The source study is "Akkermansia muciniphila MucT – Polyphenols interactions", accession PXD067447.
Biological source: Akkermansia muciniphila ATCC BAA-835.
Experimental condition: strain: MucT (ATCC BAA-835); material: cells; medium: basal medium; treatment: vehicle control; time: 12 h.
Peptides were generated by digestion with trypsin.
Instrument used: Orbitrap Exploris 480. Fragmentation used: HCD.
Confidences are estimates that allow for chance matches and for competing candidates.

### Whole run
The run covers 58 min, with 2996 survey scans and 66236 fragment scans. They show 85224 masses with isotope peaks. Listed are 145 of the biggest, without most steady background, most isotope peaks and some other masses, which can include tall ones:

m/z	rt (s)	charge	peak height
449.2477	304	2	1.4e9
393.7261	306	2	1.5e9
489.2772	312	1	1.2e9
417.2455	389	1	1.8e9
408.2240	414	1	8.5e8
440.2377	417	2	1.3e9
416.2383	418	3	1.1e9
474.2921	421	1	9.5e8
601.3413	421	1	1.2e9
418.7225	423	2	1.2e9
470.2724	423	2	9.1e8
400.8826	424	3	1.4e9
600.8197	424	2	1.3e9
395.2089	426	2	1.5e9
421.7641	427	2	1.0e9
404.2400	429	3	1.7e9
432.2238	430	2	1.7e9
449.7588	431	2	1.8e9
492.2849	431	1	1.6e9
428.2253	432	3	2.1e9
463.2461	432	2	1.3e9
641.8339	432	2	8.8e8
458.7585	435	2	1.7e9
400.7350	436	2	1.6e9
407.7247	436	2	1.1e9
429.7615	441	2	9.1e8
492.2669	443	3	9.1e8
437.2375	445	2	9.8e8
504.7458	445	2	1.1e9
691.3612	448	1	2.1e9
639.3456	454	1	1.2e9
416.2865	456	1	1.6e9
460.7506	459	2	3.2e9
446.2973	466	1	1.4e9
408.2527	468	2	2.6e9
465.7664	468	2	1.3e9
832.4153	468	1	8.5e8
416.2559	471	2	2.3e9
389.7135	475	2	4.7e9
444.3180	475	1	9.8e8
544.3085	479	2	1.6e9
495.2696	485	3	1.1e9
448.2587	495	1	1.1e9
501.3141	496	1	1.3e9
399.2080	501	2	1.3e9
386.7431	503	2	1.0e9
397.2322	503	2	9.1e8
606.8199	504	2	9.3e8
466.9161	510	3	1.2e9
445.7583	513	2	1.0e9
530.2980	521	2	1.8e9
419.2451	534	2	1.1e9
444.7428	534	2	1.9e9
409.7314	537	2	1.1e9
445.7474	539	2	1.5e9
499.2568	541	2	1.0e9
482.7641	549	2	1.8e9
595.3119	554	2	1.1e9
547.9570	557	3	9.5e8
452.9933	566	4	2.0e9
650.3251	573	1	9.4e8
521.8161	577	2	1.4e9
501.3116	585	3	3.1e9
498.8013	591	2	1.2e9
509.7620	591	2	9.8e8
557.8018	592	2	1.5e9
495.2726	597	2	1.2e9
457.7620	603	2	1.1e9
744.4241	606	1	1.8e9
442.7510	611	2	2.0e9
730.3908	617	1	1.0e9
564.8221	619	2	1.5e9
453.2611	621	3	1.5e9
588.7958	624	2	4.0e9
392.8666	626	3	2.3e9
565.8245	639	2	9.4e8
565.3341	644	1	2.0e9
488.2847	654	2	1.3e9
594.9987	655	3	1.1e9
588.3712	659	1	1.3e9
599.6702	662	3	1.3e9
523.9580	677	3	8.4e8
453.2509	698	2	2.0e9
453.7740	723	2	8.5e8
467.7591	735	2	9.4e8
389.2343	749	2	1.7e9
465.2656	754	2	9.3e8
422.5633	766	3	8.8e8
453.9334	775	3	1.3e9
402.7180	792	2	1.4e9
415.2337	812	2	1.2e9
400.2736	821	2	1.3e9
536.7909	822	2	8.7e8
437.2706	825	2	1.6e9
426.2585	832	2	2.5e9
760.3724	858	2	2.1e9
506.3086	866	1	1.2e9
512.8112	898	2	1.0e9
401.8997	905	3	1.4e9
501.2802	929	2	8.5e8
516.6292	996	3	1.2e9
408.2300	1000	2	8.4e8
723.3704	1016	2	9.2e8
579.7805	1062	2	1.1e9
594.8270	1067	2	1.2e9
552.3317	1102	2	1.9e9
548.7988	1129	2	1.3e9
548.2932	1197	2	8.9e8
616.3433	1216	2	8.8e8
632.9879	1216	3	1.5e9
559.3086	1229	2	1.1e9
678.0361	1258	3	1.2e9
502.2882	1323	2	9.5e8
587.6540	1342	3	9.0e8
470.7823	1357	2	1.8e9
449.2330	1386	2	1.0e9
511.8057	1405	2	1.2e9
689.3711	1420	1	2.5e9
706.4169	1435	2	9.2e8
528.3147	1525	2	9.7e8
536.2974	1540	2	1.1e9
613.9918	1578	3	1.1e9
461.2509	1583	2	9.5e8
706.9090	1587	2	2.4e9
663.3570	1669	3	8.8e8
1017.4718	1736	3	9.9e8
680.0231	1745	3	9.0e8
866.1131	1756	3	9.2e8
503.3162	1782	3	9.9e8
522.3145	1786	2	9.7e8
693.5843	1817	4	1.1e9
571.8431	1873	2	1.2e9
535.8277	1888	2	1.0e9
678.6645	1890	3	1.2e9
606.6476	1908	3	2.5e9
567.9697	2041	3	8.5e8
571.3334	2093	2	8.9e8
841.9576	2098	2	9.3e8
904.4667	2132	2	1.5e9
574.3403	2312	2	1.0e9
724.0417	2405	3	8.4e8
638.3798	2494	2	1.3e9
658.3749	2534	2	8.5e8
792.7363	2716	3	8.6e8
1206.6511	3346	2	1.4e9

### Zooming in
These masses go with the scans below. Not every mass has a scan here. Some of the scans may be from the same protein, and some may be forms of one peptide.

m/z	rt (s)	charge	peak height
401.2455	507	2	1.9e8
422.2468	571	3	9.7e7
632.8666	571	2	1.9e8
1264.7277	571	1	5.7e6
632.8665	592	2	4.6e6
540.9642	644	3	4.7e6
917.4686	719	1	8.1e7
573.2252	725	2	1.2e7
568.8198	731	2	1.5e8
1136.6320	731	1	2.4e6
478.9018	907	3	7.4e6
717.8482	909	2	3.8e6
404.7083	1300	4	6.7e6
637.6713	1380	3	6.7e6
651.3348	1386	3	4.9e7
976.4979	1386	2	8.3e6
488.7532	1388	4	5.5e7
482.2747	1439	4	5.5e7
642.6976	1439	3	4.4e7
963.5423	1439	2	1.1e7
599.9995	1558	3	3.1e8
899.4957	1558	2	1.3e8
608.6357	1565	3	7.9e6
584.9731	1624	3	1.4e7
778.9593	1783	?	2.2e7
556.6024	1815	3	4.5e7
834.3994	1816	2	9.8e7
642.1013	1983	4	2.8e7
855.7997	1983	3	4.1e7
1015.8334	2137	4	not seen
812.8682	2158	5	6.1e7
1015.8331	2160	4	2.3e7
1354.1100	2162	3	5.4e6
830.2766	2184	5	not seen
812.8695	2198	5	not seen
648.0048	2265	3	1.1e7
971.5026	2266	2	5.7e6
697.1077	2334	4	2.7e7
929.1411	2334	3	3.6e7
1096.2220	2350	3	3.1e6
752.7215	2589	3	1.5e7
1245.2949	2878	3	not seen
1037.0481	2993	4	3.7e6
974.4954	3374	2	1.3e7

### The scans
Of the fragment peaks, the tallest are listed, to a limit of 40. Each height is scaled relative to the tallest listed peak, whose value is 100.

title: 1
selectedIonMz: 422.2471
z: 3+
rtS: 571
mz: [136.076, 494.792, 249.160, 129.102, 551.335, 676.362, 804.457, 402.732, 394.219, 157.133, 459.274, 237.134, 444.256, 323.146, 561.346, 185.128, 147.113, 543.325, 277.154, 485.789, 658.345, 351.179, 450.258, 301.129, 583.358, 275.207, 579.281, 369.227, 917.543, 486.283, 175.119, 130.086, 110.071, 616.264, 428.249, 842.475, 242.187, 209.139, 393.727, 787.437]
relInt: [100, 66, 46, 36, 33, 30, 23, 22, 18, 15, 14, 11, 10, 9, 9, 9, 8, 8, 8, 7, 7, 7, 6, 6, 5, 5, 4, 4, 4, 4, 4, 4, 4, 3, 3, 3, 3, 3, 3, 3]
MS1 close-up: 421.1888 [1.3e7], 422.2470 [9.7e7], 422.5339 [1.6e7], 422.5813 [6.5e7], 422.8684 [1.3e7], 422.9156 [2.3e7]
What each peak is: y1 147.113, y2 275.207, y6 676.362, y7 804.457, y7^2 402.732, y8 917.543, y8^2 459.274, y9^2 494.792, y10^2 551.335, b2 277.154, y1-H2O 129.102, y1-NH3 130.086, y5-H2O 543.325, y7-NH3 787.437, y7-H2O^2 393.727, y7-NH3^2 394.219, y9-H2O^2 485.789, y9-NH3^2 486.283, a2 249.160, int LA-CO 157.133, int LA 185.128, int LK 242.187, int ALKD 428.249, Imm-Y 136.076
Interpretation: YLALKDGTQKK 0.99

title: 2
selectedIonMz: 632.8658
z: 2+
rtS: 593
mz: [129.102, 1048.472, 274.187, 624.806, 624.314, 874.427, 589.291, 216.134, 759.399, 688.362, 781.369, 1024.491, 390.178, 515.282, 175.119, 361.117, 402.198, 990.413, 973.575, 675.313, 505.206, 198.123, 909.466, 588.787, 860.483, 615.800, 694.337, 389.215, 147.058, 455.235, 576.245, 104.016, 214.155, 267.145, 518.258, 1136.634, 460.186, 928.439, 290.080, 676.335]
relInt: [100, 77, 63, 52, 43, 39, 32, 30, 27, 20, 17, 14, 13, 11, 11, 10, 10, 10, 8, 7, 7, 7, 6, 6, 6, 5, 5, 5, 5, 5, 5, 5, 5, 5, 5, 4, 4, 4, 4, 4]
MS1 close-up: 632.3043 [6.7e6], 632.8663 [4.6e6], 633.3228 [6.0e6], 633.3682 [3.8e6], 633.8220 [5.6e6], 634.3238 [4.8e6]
What each peak is: y8 860.483, y9 973.575, y10 1136.634, y1-H2O 129.102
Interpretation: KYLALKDGTQK 0.90

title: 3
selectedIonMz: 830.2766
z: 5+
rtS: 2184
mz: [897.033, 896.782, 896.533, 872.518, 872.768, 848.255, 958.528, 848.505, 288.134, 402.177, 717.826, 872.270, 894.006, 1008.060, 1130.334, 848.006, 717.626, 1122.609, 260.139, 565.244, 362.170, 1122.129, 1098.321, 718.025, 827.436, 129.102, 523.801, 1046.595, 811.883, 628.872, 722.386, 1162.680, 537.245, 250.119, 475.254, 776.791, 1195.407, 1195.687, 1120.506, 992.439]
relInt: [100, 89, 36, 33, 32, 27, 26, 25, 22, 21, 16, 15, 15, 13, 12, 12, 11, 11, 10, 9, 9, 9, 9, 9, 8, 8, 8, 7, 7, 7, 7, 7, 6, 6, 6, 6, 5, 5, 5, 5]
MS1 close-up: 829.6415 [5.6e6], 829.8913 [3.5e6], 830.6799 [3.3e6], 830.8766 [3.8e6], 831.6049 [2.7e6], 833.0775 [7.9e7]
What each peak is: y6 722.386, y9 1046.595, y9^2 523.801, y11^2 628.872, y31^3 1130.334, y32^3 1162.680, b2 288.134, b3 402.177, b4 565.244, a2 260.139, a4 537.245
Interpretation: TWNYPPPPVIIRPQPPPPRPVPPSPIPLPVKPSLYRS 0.60

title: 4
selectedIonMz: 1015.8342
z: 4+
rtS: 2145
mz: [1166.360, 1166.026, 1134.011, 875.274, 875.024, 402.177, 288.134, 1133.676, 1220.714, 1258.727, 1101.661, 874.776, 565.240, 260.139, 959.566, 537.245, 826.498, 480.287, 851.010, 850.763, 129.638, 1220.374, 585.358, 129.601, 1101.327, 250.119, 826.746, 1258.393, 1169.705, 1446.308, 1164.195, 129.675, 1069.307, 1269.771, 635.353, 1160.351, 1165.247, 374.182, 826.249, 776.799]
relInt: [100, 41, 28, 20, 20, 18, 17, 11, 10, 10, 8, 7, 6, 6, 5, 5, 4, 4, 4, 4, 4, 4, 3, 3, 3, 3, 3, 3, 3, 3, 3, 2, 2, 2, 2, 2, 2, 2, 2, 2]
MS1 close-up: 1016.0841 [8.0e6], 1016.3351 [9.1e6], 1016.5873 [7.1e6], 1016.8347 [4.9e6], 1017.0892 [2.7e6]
What each peak is: y5 635.353, y8 959.566, y8^2 480.287, y10 1169.705, y10^2 585.358, y30^3 1101.327, y31^3 1133.676, y32^3 1166.026, y33^3 1220.374, y34^3 1258.393, b2 288.134, b3 402.177, b4 565.240, b26^2 1446.308, a2 260.139, a3 374.182, a4 537.245, y30^3 13C 1101.661, y31^3 13C 1134.011, y32^3 13C 1166.360, y33^3 13C 1220.714, y34^3 13C 1258.727
Interpretation: TWNYPPPPVIIRPQPPPPRPVPPSPIPLPVKPSLYR 0.60

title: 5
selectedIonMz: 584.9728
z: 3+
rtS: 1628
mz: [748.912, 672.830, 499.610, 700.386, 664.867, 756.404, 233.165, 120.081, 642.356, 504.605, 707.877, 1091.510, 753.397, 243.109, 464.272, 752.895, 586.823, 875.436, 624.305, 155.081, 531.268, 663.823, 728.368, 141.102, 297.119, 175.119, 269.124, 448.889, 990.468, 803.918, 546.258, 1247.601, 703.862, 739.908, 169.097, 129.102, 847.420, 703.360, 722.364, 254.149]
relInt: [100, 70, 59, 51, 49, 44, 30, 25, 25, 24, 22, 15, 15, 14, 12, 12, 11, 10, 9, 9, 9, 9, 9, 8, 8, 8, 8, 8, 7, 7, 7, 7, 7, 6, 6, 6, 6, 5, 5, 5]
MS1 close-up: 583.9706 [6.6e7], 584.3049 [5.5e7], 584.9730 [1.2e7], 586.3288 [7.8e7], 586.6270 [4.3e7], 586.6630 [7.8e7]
What each peak is: -
Interpretation: unidentified

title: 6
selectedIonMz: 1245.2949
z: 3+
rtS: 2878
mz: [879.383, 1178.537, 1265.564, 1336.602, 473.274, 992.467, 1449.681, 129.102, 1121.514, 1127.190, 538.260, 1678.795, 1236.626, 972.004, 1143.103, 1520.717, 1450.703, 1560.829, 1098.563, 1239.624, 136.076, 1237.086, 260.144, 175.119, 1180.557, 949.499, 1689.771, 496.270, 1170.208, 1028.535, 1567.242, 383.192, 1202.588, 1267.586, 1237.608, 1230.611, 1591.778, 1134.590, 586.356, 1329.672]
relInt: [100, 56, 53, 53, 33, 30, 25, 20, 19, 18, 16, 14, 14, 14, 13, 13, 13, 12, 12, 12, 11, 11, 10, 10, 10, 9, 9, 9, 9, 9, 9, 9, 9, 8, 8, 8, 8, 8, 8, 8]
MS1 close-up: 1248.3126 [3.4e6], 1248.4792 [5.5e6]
What each peak is: y1 175.119, y4 538.260, y7 879.383, y8 992.467, y9 1121.514, y10 1178.537, y11 1265.564, y12 1336.602, y13 1449.681, y14 1520.717, y15 1591.778, y16 1678.795, b2 260.144, b15 1560.829, b19^2 972.004, b20^2 1028.535, b23^2 1143.103, b22-H2O^2 1098.563, b23-NH3^2 1134.590, p-NH3^3 1239.624, int GPEV 383.192, Imm-Y 136.076
Interpretation: MKPVIGYTLGDQSGIGPEVISAALASGELPEDAEYR 0.90

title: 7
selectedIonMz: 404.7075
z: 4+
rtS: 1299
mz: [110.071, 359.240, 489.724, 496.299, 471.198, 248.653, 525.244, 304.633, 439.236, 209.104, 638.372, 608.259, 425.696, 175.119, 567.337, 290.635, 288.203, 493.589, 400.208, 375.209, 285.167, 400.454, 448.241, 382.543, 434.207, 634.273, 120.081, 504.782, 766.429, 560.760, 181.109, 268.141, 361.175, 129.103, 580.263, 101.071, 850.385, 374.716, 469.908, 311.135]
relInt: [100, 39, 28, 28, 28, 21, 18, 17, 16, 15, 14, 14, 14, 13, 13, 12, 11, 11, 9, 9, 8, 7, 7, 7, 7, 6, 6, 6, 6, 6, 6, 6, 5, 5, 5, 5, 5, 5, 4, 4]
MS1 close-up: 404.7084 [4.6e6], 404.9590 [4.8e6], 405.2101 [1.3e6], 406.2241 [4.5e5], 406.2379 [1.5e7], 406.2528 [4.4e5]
What each peak is: y1 175.119, y2 288.203, y3 359.240, y4 496.299, y4^2 248.653, y5 567.337, y6 638.372, y7 766.429, y8^2 448.241, y9^2 504.782, y10^3 382.543, y12^3 469.908, y13^3 493.589, b2 209.104, b4 471.198, b5 608.259, b5^2 304.633, b6^2 361.175, b7 850.385, b7^2 425.696, b8^2 489.724, b9^2 525.244, b10^2 560.760, y7-NH3^2 375.209, y8-H2O^2 439.236, a2 181.109, a5 580.263, p-H2O^4 400.208, p-NH3^4 400.454, Imm-Q 101.071, Imm-H 110.071, Imm-F 120.081
Interpretation: HAFDHLEQAAHALR 0.99

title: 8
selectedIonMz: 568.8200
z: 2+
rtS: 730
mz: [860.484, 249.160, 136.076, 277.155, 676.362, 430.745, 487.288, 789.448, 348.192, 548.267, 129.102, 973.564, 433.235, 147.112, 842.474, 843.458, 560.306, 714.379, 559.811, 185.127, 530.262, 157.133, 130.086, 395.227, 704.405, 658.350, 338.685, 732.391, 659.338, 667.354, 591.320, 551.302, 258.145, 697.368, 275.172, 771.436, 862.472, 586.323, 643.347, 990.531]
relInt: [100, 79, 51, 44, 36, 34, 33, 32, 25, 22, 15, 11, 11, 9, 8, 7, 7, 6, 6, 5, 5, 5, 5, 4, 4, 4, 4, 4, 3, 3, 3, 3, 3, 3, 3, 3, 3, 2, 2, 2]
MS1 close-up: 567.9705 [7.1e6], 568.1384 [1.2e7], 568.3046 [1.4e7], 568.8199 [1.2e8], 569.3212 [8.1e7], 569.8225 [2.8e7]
Compared with scan 1, the neutral mass is about 128.09 Da lighter. Recurring here: scan 1's b2 and y1. Shifted by that mass, divided by the ion's charge: that scan's y6 to 548.267 (y5 here), y7 to 676.362 (y6 here), y7^2 to 338.685 (y6^2 here), y8 to 789.448 (y7 here), y8^2 to 395.227 (y7^2 here).
What each peak is: y1 147.112, y2 275.172, y5 548.267, y6 676.362, y6^2 338.685, y7 789.448, y7^2 395.227, y8 860.484, y8^2 430.745, y9 973.564, y9^2 487.288, b2 277.155, b3 348.192, b6 704.405, b8 862.472, b9 990.531, y1-H2O 129.102, y1-NH3 130.086, y2-NH3 258.145, y5-H2O 530.262, y6-H2O 658.350, y6-NH3 659.338, y7-H2O 771.436, y8-H2O 842.474, y8-NH3 843.458, a2 249.160, p-H2O^2 559.811, p-NH3^2 560.306, int LA-CO 157.133, int LA 185.127, Imm-Y 136.076
Interpretation: YLALKDGTQK 0.99

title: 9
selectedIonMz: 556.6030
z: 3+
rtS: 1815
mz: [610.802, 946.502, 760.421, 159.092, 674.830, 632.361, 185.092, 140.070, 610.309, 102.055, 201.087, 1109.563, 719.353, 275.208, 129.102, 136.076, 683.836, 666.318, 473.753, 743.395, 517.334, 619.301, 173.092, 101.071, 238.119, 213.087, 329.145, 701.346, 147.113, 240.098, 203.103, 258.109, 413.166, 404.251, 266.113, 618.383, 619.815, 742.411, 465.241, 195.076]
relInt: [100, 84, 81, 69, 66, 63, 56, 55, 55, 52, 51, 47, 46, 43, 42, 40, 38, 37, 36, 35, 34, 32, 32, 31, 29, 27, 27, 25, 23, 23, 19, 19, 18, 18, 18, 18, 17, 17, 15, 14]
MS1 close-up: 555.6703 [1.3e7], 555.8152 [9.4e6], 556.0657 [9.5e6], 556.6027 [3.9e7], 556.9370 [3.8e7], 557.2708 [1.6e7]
What each peak is: y1 147.113, y2 275.208, y3 404.251, y4 517.334, y5 632.361, y6 760.421, y7 946.502, y7^2 473.753, y8 1109.563, y10^2 683.836, y11^2 719.353, y1-H2O 129.102, y6-H2O 742.411, y6-NH3 743.395, y7-NH3^2 465.241, y9-H2O^2 610.309, y9-NH3^2 610.802, y10-H2O^2 674.830, b2-H2O 213.087, b4-H2O 413.166, a1 102.055, a2 203.103, int TA 173.092, int AE 201.087, int EQ-H2O 240.098, int EQ 258.109, int AEQ 329.145, Imm-Q 101.071, Imm-Y 136.076, Imm-W 159.092
Interpretation: ETAEQYWQDLEKK 0.99

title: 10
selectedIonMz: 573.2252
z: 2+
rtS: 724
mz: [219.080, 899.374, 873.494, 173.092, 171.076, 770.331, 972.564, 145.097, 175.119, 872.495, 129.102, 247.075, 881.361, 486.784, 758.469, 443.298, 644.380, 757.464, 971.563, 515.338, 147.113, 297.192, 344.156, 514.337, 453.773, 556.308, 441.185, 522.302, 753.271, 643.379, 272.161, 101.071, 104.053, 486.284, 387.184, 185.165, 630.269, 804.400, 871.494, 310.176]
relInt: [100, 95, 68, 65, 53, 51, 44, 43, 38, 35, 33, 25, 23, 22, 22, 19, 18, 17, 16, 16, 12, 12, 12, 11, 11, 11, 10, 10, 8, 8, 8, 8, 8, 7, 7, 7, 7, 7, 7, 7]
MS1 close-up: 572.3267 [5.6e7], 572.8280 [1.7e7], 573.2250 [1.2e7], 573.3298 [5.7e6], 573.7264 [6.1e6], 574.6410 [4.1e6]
What each peak is: -
Interpretation: not identified
Some peaks fit a peptide that may have been co-isolated: TAVDLEAPAKK/2 at m/z 571.82, with y1 147.113, b2 173.092, b3 272.161, b4 387.184, y4 443.298, y5 514.337, y6 643.379, y8 871.494

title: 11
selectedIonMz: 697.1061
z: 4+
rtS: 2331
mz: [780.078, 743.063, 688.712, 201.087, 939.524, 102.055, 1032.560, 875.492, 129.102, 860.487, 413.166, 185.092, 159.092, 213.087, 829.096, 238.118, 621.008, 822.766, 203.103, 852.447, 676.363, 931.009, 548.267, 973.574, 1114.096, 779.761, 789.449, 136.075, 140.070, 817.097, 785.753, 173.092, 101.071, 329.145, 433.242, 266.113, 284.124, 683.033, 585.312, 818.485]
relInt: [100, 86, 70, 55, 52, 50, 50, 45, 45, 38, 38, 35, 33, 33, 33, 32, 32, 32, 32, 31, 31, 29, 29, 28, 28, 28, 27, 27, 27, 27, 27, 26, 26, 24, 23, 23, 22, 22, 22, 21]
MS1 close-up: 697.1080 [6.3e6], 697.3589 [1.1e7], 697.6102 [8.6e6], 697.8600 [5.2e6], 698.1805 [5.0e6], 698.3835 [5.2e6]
Compared with scan 8, the neutral mass is about 1648.77 Da heavier. Recurring here: scan 8's y5, y6, y7, y8 and y9.
What each peak is: y4 433.242, y5 548.267, y6 676.363, y7 789.449, y8 860.487, y9 973.574, y15^2 875.492, y16^2 939.524, y17^2 1032.560, y17^3 688.712, y18^2 1114.096, y18^3 743.063, y19^3 785.753, y21^3 852.447, y1-H2O 129.102, y16-NH3^2 931.009, b2-H2O 213.087, b3-H2O 284.124, b4-H2O 413.166, a1 102.055, a2 203.103, int TA 173.092, int AE 201.087, int AEQ 329.145, Imm-Q 101.071, Imm-Y 136.075, Imm-W 159.092
Interpretation: ETAEQYWQDLEKKYLALKDGTQK 0.99

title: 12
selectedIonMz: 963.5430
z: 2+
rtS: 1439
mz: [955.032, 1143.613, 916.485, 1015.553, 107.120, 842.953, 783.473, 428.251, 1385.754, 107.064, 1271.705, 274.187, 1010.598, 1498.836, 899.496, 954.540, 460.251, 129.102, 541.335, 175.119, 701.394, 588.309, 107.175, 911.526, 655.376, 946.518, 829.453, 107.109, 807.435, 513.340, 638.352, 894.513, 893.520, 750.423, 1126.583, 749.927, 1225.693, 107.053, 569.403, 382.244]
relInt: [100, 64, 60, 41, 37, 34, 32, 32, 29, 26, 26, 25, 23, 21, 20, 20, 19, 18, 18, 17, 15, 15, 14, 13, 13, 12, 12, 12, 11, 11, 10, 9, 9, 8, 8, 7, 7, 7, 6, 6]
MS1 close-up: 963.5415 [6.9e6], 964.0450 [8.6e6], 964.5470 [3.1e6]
What each peak is: y1 175.119, y2 274.187, y4 460.251, y5 588.309, y6 701.394, y7 829.453, y8 916.485, y9 1015.553, y10 1143.613, y11 1271.705, y12 1385.754, y13 1498.836, y13^2 749.927, y14^2 807.435, y15^2 842.953, y16^2 899.496, b4 428.251, b5 541.335, b6 655.376, b7 783.473, b8 911.526, b9 1010.598, b11 1225.693, y10-NH3 1126.583, b6-NH3 638.352, b8-H2O 893.520, b8-NH3 894.513, a5 513.340, p-H2O^2 954.540, p-NH3^2 955.032, y13^2 13C 750.423
Interpretation: KIADLNKQVSQLQGEVR 0.99

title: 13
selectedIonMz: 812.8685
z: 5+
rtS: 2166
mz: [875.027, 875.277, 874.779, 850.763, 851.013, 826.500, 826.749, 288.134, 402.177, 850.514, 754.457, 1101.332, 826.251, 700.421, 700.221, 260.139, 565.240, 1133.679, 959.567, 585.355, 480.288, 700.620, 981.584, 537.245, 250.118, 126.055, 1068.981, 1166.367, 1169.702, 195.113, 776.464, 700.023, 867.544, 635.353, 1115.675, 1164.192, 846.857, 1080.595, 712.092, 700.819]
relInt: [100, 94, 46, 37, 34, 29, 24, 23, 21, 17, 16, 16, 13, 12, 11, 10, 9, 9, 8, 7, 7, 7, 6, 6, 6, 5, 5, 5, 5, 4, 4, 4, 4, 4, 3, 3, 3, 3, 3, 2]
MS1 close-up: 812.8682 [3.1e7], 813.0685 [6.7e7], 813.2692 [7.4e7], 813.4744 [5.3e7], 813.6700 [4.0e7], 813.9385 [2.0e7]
What each peak is: y5 635.353, y8 959.567, y8^2 480.288, y10 1169.702, y10^2 585.355, y29^3 1068.981, y30^3 1101.332, y31^3 1133.679, b2 288.134, b3 402.177, b4 565.240, a2 260.139, a4 537.245
Interpretation: TWNYPPPPVIIRPQPPPPRPVPPSPIPLPVKPSLYR 0.90

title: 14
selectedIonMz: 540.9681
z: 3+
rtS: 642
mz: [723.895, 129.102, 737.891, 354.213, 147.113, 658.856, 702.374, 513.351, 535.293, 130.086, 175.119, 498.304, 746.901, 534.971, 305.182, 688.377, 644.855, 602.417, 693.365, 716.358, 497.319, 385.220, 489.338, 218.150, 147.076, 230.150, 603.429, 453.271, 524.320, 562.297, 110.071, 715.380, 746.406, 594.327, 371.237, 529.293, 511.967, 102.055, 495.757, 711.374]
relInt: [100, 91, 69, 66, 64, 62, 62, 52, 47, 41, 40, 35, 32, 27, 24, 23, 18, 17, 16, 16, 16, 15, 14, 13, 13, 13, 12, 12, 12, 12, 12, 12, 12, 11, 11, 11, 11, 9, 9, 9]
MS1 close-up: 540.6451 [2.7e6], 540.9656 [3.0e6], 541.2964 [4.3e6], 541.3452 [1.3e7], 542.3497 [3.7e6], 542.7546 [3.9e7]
What each peak is: y1 147.113, y2 218.150, y3 305.182, y7 716.358, y11^2 562.297, b3 385.220, b4 498.304, b8^2 453.271, b12^2 658.856, b13^2 702.374, b14^2 737.891, y1-H2O 129.102, y1-NH3 130.086, y14-H2O^2 723.895, b13-H2O^2 693.365, p-NH3^3 535.293, Imm-E 102.055
Interpretation: RVELPPGRPNAESAK 0.99

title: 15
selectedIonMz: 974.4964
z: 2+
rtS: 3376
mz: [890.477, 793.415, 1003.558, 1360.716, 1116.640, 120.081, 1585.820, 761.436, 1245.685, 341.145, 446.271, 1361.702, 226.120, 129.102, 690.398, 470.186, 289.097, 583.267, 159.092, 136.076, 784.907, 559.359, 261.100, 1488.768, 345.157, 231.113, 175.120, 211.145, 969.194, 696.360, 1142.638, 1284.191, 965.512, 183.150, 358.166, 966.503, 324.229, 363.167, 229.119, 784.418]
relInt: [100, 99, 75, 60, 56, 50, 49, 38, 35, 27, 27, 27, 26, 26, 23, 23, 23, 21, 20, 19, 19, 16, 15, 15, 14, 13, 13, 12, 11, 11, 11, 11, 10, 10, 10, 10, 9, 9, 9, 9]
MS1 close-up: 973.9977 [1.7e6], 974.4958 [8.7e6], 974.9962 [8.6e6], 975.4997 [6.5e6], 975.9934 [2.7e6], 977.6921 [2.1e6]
What each peak is: y1 175.120, y4 446.271, y5 559.359, y6 690.398, y7 761.436, y8 890.477, y9 1003.558, y10 1116.640, y11 1245.685, y12 1360.716, y13 1488.768, y14 1585.820, y14^2 793.415, b3 363.167, y14-H2O^2 784.418, y14-NH3^2 784.907, b2-H2O 231.113, b3-H2O 345.157, int PQ 226.120, int PQD 341.145, int PQDE 470.186, int PQDELI 696.360, Imm-F 120.081
Interpretation: FTNPQDELIEAMISLAR 0.99

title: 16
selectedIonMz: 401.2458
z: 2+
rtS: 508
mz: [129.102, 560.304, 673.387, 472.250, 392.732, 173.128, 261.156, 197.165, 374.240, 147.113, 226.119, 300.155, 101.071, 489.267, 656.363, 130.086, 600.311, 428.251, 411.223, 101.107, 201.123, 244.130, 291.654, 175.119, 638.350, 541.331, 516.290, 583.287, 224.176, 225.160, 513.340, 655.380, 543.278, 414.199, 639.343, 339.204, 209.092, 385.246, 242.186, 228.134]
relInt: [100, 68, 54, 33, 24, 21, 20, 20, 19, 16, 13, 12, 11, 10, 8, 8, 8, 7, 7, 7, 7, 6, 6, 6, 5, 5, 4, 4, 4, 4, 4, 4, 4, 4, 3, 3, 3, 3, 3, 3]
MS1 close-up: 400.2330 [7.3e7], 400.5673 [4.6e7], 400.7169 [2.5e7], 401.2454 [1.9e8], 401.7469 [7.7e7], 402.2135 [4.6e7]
What each peak is: y1 147.113, y2 261.156, y3 374.240, y4 489.267, y5 560.304, y6 673.387, b2 242.186, b4 428.251, b5 541.331, b6 655.380, y1-H2O 129.102, y1-NH3 130.086, y2-NH3 244.130, y5-NH3 543.278, y6-NH3 656.363, b2-H2O 224.176, b2-NH3 225.160, b4-NH3 411.223, b6-NH3 638.350, a1 101.107, a5 513.340, p-NH3^2 392.732, int LN 228.134, int IAD 300.155, int ADLN 414.199
Interpretation: KIADLNK 0.50; else KLADLNK 0.50

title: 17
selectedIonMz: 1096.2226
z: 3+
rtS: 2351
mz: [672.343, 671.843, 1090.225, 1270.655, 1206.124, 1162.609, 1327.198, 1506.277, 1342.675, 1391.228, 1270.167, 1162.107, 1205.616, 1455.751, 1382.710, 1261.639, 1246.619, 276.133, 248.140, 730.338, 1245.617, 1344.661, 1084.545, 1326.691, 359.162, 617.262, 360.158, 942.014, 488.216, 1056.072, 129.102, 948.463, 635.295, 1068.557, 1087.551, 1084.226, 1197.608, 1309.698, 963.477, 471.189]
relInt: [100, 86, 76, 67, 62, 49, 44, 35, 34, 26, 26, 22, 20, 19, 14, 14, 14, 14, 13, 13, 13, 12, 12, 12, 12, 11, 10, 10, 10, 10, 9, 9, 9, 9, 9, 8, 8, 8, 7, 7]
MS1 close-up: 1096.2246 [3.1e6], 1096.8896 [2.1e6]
What each peak is: -
Interpretation: no reliable match

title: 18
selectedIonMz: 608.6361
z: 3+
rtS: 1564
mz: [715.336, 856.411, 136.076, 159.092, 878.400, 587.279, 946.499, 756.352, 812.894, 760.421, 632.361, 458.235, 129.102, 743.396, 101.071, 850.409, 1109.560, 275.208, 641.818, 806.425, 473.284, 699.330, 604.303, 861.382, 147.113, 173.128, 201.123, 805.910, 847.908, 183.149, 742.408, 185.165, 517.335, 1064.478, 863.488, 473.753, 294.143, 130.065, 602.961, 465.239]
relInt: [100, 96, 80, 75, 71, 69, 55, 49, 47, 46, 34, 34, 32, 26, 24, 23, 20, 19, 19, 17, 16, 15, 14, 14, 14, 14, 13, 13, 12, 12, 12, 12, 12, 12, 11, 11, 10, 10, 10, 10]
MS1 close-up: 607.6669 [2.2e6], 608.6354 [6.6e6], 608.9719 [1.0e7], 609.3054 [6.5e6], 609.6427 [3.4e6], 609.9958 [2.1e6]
Relative to scan 9, this peptide measures about 156.10 Da heavier. Shared peaks include scan 9's y1, y2, y4, y5, y6, y7, y7^2 and y8.
What each peak is: y1 147.113, y2 275.208, y4 517.335, y5 632.361, y6 760.421, y7 946.499, y7^2 473.753, y8 1109.560, b4 458.235, b5 587.279, b5^2 294.143, b6 715.336, b7 878.400, b8 1064.478, y1-H2O 129.102, y6-H2O 742.408, y6-NH3 743.396, y7-NH3^2 465.239, a7 850.409, p-NH3^3 602.961, Imm-Q 101.071, Imm-Y 136.076, Imm-W 159.092
Interpretation: RETAEQYWQDLEKK 0.99

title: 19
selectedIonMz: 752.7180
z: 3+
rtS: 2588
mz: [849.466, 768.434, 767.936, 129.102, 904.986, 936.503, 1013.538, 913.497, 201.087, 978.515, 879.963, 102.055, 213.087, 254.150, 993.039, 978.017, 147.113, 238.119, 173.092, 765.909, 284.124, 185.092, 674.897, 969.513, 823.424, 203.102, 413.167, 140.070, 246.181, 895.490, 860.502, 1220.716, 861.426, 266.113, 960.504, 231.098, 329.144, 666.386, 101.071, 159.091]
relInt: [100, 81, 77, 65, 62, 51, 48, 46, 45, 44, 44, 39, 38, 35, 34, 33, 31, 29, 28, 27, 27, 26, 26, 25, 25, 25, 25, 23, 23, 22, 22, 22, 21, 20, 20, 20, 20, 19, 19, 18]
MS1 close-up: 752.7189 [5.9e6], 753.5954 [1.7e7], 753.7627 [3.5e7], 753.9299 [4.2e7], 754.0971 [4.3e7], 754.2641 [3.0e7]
Relative to scan 11, this peptide measures about 529.26 Da lighter. Shifted by that mass, divided by the ion's charge: that scan's y16^2 to 674.897 (y11^2 here), y17^2 to 767.936 (y12^2 here), y18^2 to 849.466 (y13^2 here).
What each peak is: y1 147.113, y10 1220.716, y11^2 674.897, y12^2 767.936, y13^2 849.466, y14^2 913.497, y15^2 978.017, y16^2 1013.538, b2 231.098, y1-H2O 129.102, y11-NH3^2 666.386, y14-NH3^2 904.986, b2-H2O 213.087, b3-H2O 284.124, b4-H2O 413.167, a1 102.055, a2 203.102, int TA 173.092, int AE 201.087, int AEQ 329.144, Imm-Q 101.071, Imm-W 159.091, y12^2 13C 768.434, y15^2 13C 978.515
Interpretation: ETAEQYWQDLEKKYLALK 0.90

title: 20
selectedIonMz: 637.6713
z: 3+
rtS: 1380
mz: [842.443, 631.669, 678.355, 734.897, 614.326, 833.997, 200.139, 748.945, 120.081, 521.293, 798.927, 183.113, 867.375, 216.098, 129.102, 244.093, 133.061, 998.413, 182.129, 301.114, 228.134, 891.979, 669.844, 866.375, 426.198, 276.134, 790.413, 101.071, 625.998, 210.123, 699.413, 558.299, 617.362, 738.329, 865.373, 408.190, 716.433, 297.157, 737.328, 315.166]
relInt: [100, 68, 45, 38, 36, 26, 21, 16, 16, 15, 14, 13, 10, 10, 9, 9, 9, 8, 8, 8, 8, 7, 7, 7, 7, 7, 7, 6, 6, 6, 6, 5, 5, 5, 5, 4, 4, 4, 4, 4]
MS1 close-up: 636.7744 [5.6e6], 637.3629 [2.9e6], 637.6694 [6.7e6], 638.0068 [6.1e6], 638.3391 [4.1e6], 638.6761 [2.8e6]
What each peak is: y5 558.299, y9^2 521.293, y11^2 614.326, y12^2 678.355, y13^2 734.897, y14^2 798.927, y15^2 842.443, y16^2 891.979, b2 228.134, b3 315.166, y12-NH3^2 669.844, y14-NH3^2 790.413, b2-H2O 210.123, b3-H2O 297.157, b4-NH3 426.198, a1 101.071, a2 200.139, p-H2O^3 631.669, int SQ 216.098
Interpretation: QVSQLQGEVREVASQPR 0.99

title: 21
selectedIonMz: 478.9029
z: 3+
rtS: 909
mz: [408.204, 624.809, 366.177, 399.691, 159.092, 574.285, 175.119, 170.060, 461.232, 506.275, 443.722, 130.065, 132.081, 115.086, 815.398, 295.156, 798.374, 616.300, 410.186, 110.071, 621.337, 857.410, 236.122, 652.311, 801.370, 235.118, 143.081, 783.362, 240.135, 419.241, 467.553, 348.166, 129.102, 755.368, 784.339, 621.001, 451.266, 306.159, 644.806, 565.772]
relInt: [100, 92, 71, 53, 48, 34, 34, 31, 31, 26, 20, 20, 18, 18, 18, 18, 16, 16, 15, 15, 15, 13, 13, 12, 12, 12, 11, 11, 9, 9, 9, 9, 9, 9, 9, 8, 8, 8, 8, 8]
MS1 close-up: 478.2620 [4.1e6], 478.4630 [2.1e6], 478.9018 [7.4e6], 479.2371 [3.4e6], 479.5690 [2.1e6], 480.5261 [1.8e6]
What each peak is: y1 175.119, y2 306.159, y3 419.241, y4 506.275, y9^2 574.285, y10^2 624.809, b6 801.370, y9-NH3^2 565.772, y10-NH3^2 616.300, b6-NH3 784.339, Imm-W 159.092
Interpretation: WTNRDQQSLMR 0.99

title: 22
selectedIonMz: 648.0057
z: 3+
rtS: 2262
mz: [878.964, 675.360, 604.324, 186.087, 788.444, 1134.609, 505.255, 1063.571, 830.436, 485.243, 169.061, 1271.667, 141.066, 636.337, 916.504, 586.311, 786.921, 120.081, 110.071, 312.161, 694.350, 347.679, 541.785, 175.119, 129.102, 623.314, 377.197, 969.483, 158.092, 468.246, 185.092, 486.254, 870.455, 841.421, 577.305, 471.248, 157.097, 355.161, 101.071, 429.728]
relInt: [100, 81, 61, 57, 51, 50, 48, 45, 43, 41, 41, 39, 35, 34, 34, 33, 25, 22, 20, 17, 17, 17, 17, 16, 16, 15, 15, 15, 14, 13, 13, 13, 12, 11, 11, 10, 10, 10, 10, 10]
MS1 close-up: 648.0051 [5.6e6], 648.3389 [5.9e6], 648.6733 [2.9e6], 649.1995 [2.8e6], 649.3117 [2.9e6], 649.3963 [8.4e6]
What each peak is: y1 175.119, y3 377.197, y4 505.255, y5 604.324, y6 675.360, y7 788.444, y8 916.504, y9 1063.571, y10 1134.609, y11 1271.667, y11^2 636.337, y14^2 786.921, y15^2 830.436, y16^2 878.964, y16^3 586.311, b2 186.087, y16-NH3^2 870.455, b2-NH3 169.061, a2 158.092, int PS-CO 157.097, int PS 185.092, int PSSTI 486.254, int PSSTIH 623.314, Imm-Q 101.071, Imm-H 110.071, Imm-F 120.081
Interpretation: ANPSSTIHAFQLAVQMAR 0.99

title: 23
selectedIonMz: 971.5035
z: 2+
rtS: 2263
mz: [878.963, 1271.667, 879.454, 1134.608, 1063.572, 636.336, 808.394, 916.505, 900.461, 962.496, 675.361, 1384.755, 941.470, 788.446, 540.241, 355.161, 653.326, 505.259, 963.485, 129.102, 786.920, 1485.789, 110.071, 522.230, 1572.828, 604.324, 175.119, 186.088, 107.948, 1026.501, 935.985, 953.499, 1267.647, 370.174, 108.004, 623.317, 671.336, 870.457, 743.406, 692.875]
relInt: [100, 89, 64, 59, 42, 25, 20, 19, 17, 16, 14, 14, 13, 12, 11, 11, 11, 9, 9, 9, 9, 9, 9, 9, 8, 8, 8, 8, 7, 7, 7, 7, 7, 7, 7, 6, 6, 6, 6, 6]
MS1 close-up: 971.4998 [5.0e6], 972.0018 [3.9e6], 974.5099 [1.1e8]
The same neutral mass as scan 22, at another charge and at about the same time. The peaks in common include that scan's y7, y8, y9, y10, y11, y11^2, y14^2 and y16^2.
What each peak is: y1 175.119, y4 505.259, y5 604.324, y6 675.361, y7 788.446, y8 916.505, y9 1063.572, y10 1134.608, y11 1271.667, y11^2 636.336, y12 1384.755, y12^2 692.875, y13 1485.789, y13^2 743.406, y14 1572.828, y14^2 786.920, y16^2 878.963, y17^2 935.985, b2 186.088, b4 370.174, b7 671.336, b8 808.394, b10 1026.501, b12 1267.647, y16-NH3^2 870.457, b6-H2O 540.241, b7-H2O 653.326, p-H2O^2 962.496, int PSSTIH 623.317, Imm-H 110.071
Interpretation: ANPSSTIHAFQLAVQMAR 0.99

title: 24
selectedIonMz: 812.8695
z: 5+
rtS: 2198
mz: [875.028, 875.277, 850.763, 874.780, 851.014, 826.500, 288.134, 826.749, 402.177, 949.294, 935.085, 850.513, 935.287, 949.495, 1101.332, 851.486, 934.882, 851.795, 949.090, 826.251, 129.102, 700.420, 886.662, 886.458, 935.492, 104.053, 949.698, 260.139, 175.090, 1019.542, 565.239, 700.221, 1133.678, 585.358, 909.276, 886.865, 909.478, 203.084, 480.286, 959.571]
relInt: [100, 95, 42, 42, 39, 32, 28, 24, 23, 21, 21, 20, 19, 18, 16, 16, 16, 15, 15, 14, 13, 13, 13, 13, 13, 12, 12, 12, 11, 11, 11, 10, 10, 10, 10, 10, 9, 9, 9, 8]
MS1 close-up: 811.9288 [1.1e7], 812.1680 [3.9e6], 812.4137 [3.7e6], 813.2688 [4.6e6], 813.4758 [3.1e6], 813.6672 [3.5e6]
Same precursor as scan 13. The peaks in common include scan 13's b2, b3, b4, y8, y8^2, y10^2, y30^3 and y31^3.
What each peak is: y8 959.571, y8^2 480.286, y10^2 585.358, y30^3 1101.332, y31^3 1133.678, b2 288.134, b3 402.177, b4 565.239, a2 260.139
Interpretation: TWNYPPPPVIIRPQPPPPRPVPPSPIPLPVKPSLYR 0.60

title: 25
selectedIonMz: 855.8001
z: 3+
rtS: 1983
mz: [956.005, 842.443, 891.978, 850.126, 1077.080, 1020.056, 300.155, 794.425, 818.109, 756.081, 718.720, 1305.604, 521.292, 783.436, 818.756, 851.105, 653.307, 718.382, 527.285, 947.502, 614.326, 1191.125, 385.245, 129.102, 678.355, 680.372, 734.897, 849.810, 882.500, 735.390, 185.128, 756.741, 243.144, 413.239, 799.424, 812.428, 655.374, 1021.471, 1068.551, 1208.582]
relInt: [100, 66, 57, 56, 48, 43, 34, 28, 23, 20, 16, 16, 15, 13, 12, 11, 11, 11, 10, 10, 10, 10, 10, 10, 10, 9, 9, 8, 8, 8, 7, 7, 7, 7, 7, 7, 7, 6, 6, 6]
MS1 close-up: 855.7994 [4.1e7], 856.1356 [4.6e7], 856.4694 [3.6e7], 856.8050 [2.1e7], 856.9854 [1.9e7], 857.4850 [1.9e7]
Compared with scan 20, the neutral mass is about 654.39 Da heavier. The peaks in common include that scan's y9^2, y11^2, y12^2, y13^2, y15^2 and y16^2.
What each peak is: y9^2 521.292, y11^2 614.326, y12^2 678.355, y13^2 734.897, y15^2 842.443, y16^2 891.978, y17^2 956.005, y18^2 1020.056, y19^2 1077.080, y20^3 756.081, y21^2 1191.125, y21^3 794.425, b2 185.128, b3 300.155, b4 413.239, b5 527.285, b6 655.374, b7 783.436, b8 882.500, b15^2 812.428, y17-NH3^2 947.502, y19-NH3^2 1068.551, a4 385.245, p-NH3^3 850.126, int NK 243.144
Interpretation: IADLNKQVSQLQGEVREVASQPR 0.99

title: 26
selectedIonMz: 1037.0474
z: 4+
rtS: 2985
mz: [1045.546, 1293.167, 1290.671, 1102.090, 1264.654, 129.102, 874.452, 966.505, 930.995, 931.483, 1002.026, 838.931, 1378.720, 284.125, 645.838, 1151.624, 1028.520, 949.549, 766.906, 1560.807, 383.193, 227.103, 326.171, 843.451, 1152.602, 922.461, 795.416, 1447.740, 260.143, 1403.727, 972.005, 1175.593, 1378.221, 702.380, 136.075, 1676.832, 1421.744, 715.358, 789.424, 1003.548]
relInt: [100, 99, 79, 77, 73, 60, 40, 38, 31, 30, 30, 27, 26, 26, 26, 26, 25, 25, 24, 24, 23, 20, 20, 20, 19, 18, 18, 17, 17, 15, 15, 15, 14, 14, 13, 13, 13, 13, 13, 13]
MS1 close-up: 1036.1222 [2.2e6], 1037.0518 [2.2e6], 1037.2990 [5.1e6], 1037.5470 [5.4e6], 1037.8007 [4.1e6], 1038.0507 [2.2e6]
Compared with scan 6, this peptide measures about 411.30 Da heavier. Recurring here: that scan's b2, b15 and b19^2. Moved by the same mass: that scan's y4 to 949.549 (y8 here), y7 to 1290.671 (y11 here), y11 to 1676.832 (y15 here).
What each peak is: y8 949.549, y11 1290.671, y11^2 645.838, y12 1403.727, y12^2 702.380, y13^2 766.906, y14^2 795.416, y15 1676.832, y15^2 838.931, y16^2 874.452, y17^2 930.995, y18^2 966.505, y19^2 1002.026, y20^2 1045.546, y21^2 1102.090, y22^2 1151.624, y24^2 1264.654, y24^3 843.451, y25^2 1293.167, y27^2 1378.221, y28^2 1421.744, b2 260.143, b7 789.424, b9 1003.548, b11 1175.593, b14 1447.740, b15 1560.807, b18^2 922.461, b19^2 972.005, y1-H2O 129.102, b14-H2O^2 715.358, int PE 227.103, int GPE 284.125, int PEV 326.171, int GPEV 383.193, Imm-Y 136.075, y27^2 13C 1378.720
Interpretation: MKPVIGYTLGDQSGIGPEVISAALASGELPEDAEYRLIGK 0.99

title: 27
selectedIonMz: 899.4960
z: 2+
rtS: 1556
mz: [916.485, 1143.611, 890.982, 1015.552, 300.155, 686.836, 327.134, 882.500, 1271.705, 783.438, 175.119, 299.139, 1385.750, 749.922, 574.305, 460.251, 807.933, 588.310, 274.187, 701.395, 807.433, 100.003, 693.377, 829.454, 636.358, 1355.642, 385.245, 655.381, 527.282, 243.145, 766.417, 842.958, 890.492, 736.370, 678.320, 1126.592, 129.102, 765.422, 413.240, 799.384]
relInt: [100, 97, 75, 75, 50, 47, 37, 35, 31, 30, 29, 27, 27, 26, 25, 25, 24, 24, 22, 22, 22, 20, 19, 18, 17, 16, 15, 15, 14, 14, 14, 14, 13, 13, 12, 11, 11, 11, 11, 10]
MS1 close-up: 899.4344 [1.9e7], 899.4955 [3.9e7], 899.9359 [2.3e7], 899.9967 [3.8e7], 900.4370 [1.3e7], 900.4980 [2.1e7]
Relative to scan 12, this peptide measures about 128.09 Da lighter. The peaks in common include scan 12's y8, y9, y10, y11, y12, y13^2, y14^2 and y15^2. Moved by the same mass: scan 12's b4 to 300.155 (b3 here), b5 to 413.240 (b4 here), b6 to 527.282 (b5 here), b7 to 655.381 (b6 here), b8 to 783.438 (b7 here).
What each peak is: y1 175.119, y2 274.187, y4 460.251, y5 588.310, y6 701.395, y7 829.454, y8 916.485, y9 1015.552, y10 1143.611, y11 1271.705, y11^2 636.358, y12 1385.750, y12^2 693.377, y13^2 749.922, y14^2 807.433, y15^2 842.958, b3 300.155, b4 413.240, b5 527.282, b6 655.381, b7 783.438, b8 882.500, y10-NH3 1126.592, b7-H2O 765.422, b7-NH3 766.417, a4 385.245, p-H2O^2 890.492, p-NH3^2 890.982, int NK 243.145, y14^2 13C 807.933
Interpretation: IADLNKQVSQLQGEVR 0.99

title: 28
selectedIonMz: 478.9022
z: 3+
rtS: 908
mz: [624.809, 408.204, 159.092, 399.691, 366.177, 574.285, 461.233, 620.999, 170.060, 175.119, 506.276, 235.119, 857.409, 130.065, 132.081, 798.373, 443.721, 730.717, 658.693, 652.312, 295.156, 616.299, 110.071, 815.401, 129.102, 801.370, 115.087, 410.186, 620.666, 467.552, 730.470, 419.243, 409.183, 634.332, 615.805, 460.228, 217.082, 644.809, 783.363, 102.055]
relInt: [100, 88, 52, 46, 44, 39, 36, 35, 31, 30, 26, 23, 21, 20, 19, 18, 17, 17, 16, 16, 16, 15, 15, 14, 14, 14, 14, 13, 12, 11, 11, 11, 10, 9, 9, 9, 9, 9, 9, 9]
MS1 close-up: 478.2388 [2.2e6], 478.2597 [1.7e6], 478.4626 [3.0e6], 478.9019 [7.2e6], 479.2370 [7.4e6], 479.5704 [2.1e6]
Same precursor as scan 21 and at about the same time. The peaks in common include that scan's b6, y1, y3, y4, y9^2 and y10^2.
What each peak is: y1 175.119, y3 419.243, y4 506.276, y5 634.332, y9^2 574.285, y10^2 624.809, b6 801.370, y10-H2O^2 615.805, y10-NH3^2 616.299, Imm-W 159.092
Interpretation: WTNRDQQSLMR 0.99

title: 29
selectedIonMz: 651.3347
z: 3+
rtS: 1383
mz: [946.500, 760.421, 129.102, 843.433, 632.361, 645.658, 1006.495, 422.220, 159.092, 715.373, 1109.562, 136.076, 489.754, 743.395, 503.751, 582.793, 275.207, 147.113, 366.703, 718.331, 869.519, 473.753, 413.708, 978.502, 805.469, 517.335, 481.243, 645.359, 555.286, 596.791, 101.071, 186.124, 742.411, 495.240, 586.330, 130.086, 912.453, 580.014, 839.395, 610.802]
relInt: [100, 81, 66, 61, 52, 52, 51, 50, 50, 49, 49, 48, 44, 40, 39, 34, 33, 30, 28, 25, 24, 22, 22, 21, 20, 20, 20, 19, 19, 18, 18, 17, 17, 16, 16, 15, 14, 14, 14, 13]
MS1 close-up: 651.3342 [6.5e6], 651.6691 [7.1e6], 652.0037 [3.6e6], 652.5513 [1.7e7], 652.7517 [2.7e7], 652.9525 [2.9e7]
Relative to scan 18, the neutral mass is about 128.10 Da heavier. Shared peaks include that scan's y1, y2, y4, y5, y6, y7, y7^2 and y8. Shifted by that mass: scan 18's b4 to 586.330 (b5 here), b5 to 715.373 (b6 here), b6 to 843.433 (b7 here), b7 to 1006.495 (b8 here).
What each peak is: y1 147.113, y2 275.207, y4 517.335, y5 632.361, y6 760.421, y7 946.500, y7^2 473.753, y8 1109.562, y8^2 555.286, y14^2 912.453, b5 586.330, b6 715.373, b7 843.433, b7^2 422.220, b8 1006.495, b8^2 503.751, b9^2 596.791, b11^2 718.331, b13^2 839.395, y1-H2O 129.102, y1-NH3 130.086, y6-H2O 742.411, y6-NH3 743.395, y9-NH3^2 610.802, b7-NH3^2 413.708, b8-NH3^2 495.240, a8 978.502, p-NH3^3 645.658, Imm-Q 101.071, Imm-Y 136.076, Imm-W 159.092
Interpretation: KRETAEQYWQDLEKK 0.99

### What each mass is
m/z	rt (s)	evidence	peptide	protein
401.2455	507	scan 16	KIADLNK (I or L uncertain)	Uncharacterized protein (B2UKX5)
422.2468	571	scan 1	YLALKDGTQKK	Uncharacterized protein (B2UKX5)
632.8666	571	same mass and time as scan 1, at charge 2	YLALKDGTQKK	Uncharacterized protein (B2UKX5)
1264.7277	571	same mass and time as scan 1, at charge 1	YLALKDGTQKK	Uncharacterized protein (B2UKX5)
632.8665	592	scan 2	KYLALKDGTQK	Uncharacterized protein (B2UKX5)
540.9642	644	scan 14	RVELPPGRPNAESAK	4-hydroxythreonine-4-phosphate dehydrogenase (B2UL26)
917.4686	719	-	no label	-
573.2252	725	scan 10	no label	-
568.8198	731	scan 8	YLALKDGTQK	Uncharacterized protein (B2UKX5)
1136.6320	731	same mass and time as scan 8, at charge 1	YLALKDGTQK	Uncharacterized protein (B2UKX5)
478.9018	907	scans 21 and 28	WTNRDQQSLMR	TPM domain-containing protein (B2UQW4)
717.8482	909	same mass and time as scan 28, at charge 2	WTNRDQQSLMR	TPM domain-containing protein (B2UQW4)
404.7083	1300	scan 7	HAFDHLEQAAHALR	4-hydroxythreonine-4-phosphate dehydrogenase (B2UL26)
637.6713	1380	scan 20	QVSQLQGEVREVASQPR	Uncharacterized protein (B2UKX5)
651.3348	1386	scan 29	KRETAEQYWQDLEKK	Uncharacterized protein (B2UKX5)
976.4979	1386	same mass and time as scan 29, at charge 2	KRETAEQYWQDLEKK	Uncharacterized protein (B2UKX5)
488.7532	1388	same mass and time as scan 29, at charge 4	KRETAEQYWQDLEKK	Uncharacterized protein (B2UKX5)
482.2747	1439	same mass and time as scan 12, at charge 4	KIADLNKQVSQLQGEVR	Uncharacterized protein (B2UKX5)
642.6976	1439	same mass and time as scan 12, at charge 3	KIADLNKQVSQLQGEVR	Uncharacterized protein (B2UKX5)
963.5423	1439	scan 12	KIADLNKQVSQLQGEVR	Uncharacterized protein (B2UKX5)
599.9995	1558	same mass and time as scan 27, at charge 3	IADLNKQVSQLQGEVR	Uncharacterized protein (B2UKX5)
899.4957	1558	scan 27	IADLNKQVSQLQGEVR	Uncharacterized protein (B2UKX5)
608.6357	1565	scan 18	RETAEQYWQDLEKK	Uncharacterized protein (B2UKX5)
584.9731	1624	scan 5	no label	-
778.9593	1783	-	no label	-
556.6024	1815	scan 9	ETAEQYWQDLEKK	Uncharacterized protein (B2UKX5)
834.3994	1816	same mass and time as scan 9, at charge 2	ETAEQYWQDLEKK	Uncharacterized protein (B2UKX5)
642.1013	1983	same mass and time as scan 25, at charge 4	IADLNKQVSQLQGEVREVASQPR	Uncharacterized protein (B2UKX5)
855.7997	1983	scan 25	IADLNKQVSQLQGEVREVASQPR	Uncharacterized protein (B2UKX5)
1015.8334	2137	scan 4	TWNYPPPPVIIRPQPPPPRPVPPSPIPLPVKPSLYR (uncertain)	Uncharacterized protein (B2UKX5), if the peptide is right
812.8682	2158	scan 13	TWNYPPPPVIIRPQPPPPRPVPPSPIPLPVKPSLYR	Uncharacterized protein (B2UKX5)
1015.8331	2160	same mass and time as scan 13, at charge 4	TWNYPPPPVIIRPQPPPPRPVPPSPIPLPVKPSLYR	Uncharacterized protein (B2UKX5)
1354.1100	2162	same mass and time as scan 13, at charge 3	TWNYPPPPVIIRPQPPPPRPVPPSPIPLPVKPSLYR	Uncharacterized protein (B2UKX5)
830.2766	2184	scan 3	TWNYPPPPVIIRPQPPPPRPVPPSPIPLPVKPSLYRS (uncertain)	Uncharacterized protein (B2UKX5), if the peptide is right
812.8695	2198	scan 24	TWNYPPPPVIIRPQPPPPRPVPPSPIPLPVKPSLYR (uncertain)	Uncharacterized protein (B2UKX5), if the peptide is right
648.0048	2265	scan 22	ANPSSTIHAFQLAVQMAR	4-hydroxythreonine-4-phosphate dehydrogenase (B2UL26)
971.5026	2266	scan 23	ANPSSTIHAFQLAVQMAR	4-hydroxythreonine-4-phosphate dehydrogenase (B2UL26)
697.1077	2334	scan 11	ETAEQYWQDLEKKYLALKDGTQK	Uncharacterized protein (B2UKX5)
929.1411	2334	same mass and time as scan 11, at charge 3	ETAEQYWQDLEKKYLALKDGTQK	Uncharacterized protein (B2UKX5)
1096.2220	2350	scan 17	no label	-
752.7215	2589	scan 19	ETAEQYWQDLEKKYLALK	Uncharacterized protein (B2UKX5)
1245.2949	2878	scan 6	MKPVIGYTLGDQSGIGPEVISAALASGELPEDAEYR	4-hydroxythreonine-4-phosphate dehydrogenase (B2UL26)
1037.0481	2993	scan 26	MKPVIGYTLGDQSGIGPEVISAALASGELPEDAEYRLIGK	4-hydroxythreonine-4-phosphate dehydrogenase (B2UL26)
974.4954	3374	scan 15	FTNPQDELIEAMISLAR	TPM domain-containing protein (B2UQW4)

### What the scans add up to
- Scans 1, 2, 8, 9, 11, 12, 13, 16, 18, 19, 20, 25, 27 and 29: 14 peptides of Uncharacterized protein (Amuc_1426, B2UKX5). These scans cover residues 181-229 and 241-276 of its 277 residues. Scans 3, 4 and 24 may belong here too.
- Scans 6, 7, 14, 22, 23 and 26: 5 peptides of 4-hydroxythreonine-4-phosphate dehydrogenase (Amuc_1477, B2UL26). These scans cover residues 1-69 and 270-287 of its 289 residues.
- Scans 15, 21 and 28: 2 peptides of TPM domain-containing protein (Amuc_1023, B2UQW4). These scans cover residues 27-37 and 203-219 of its 352 residues.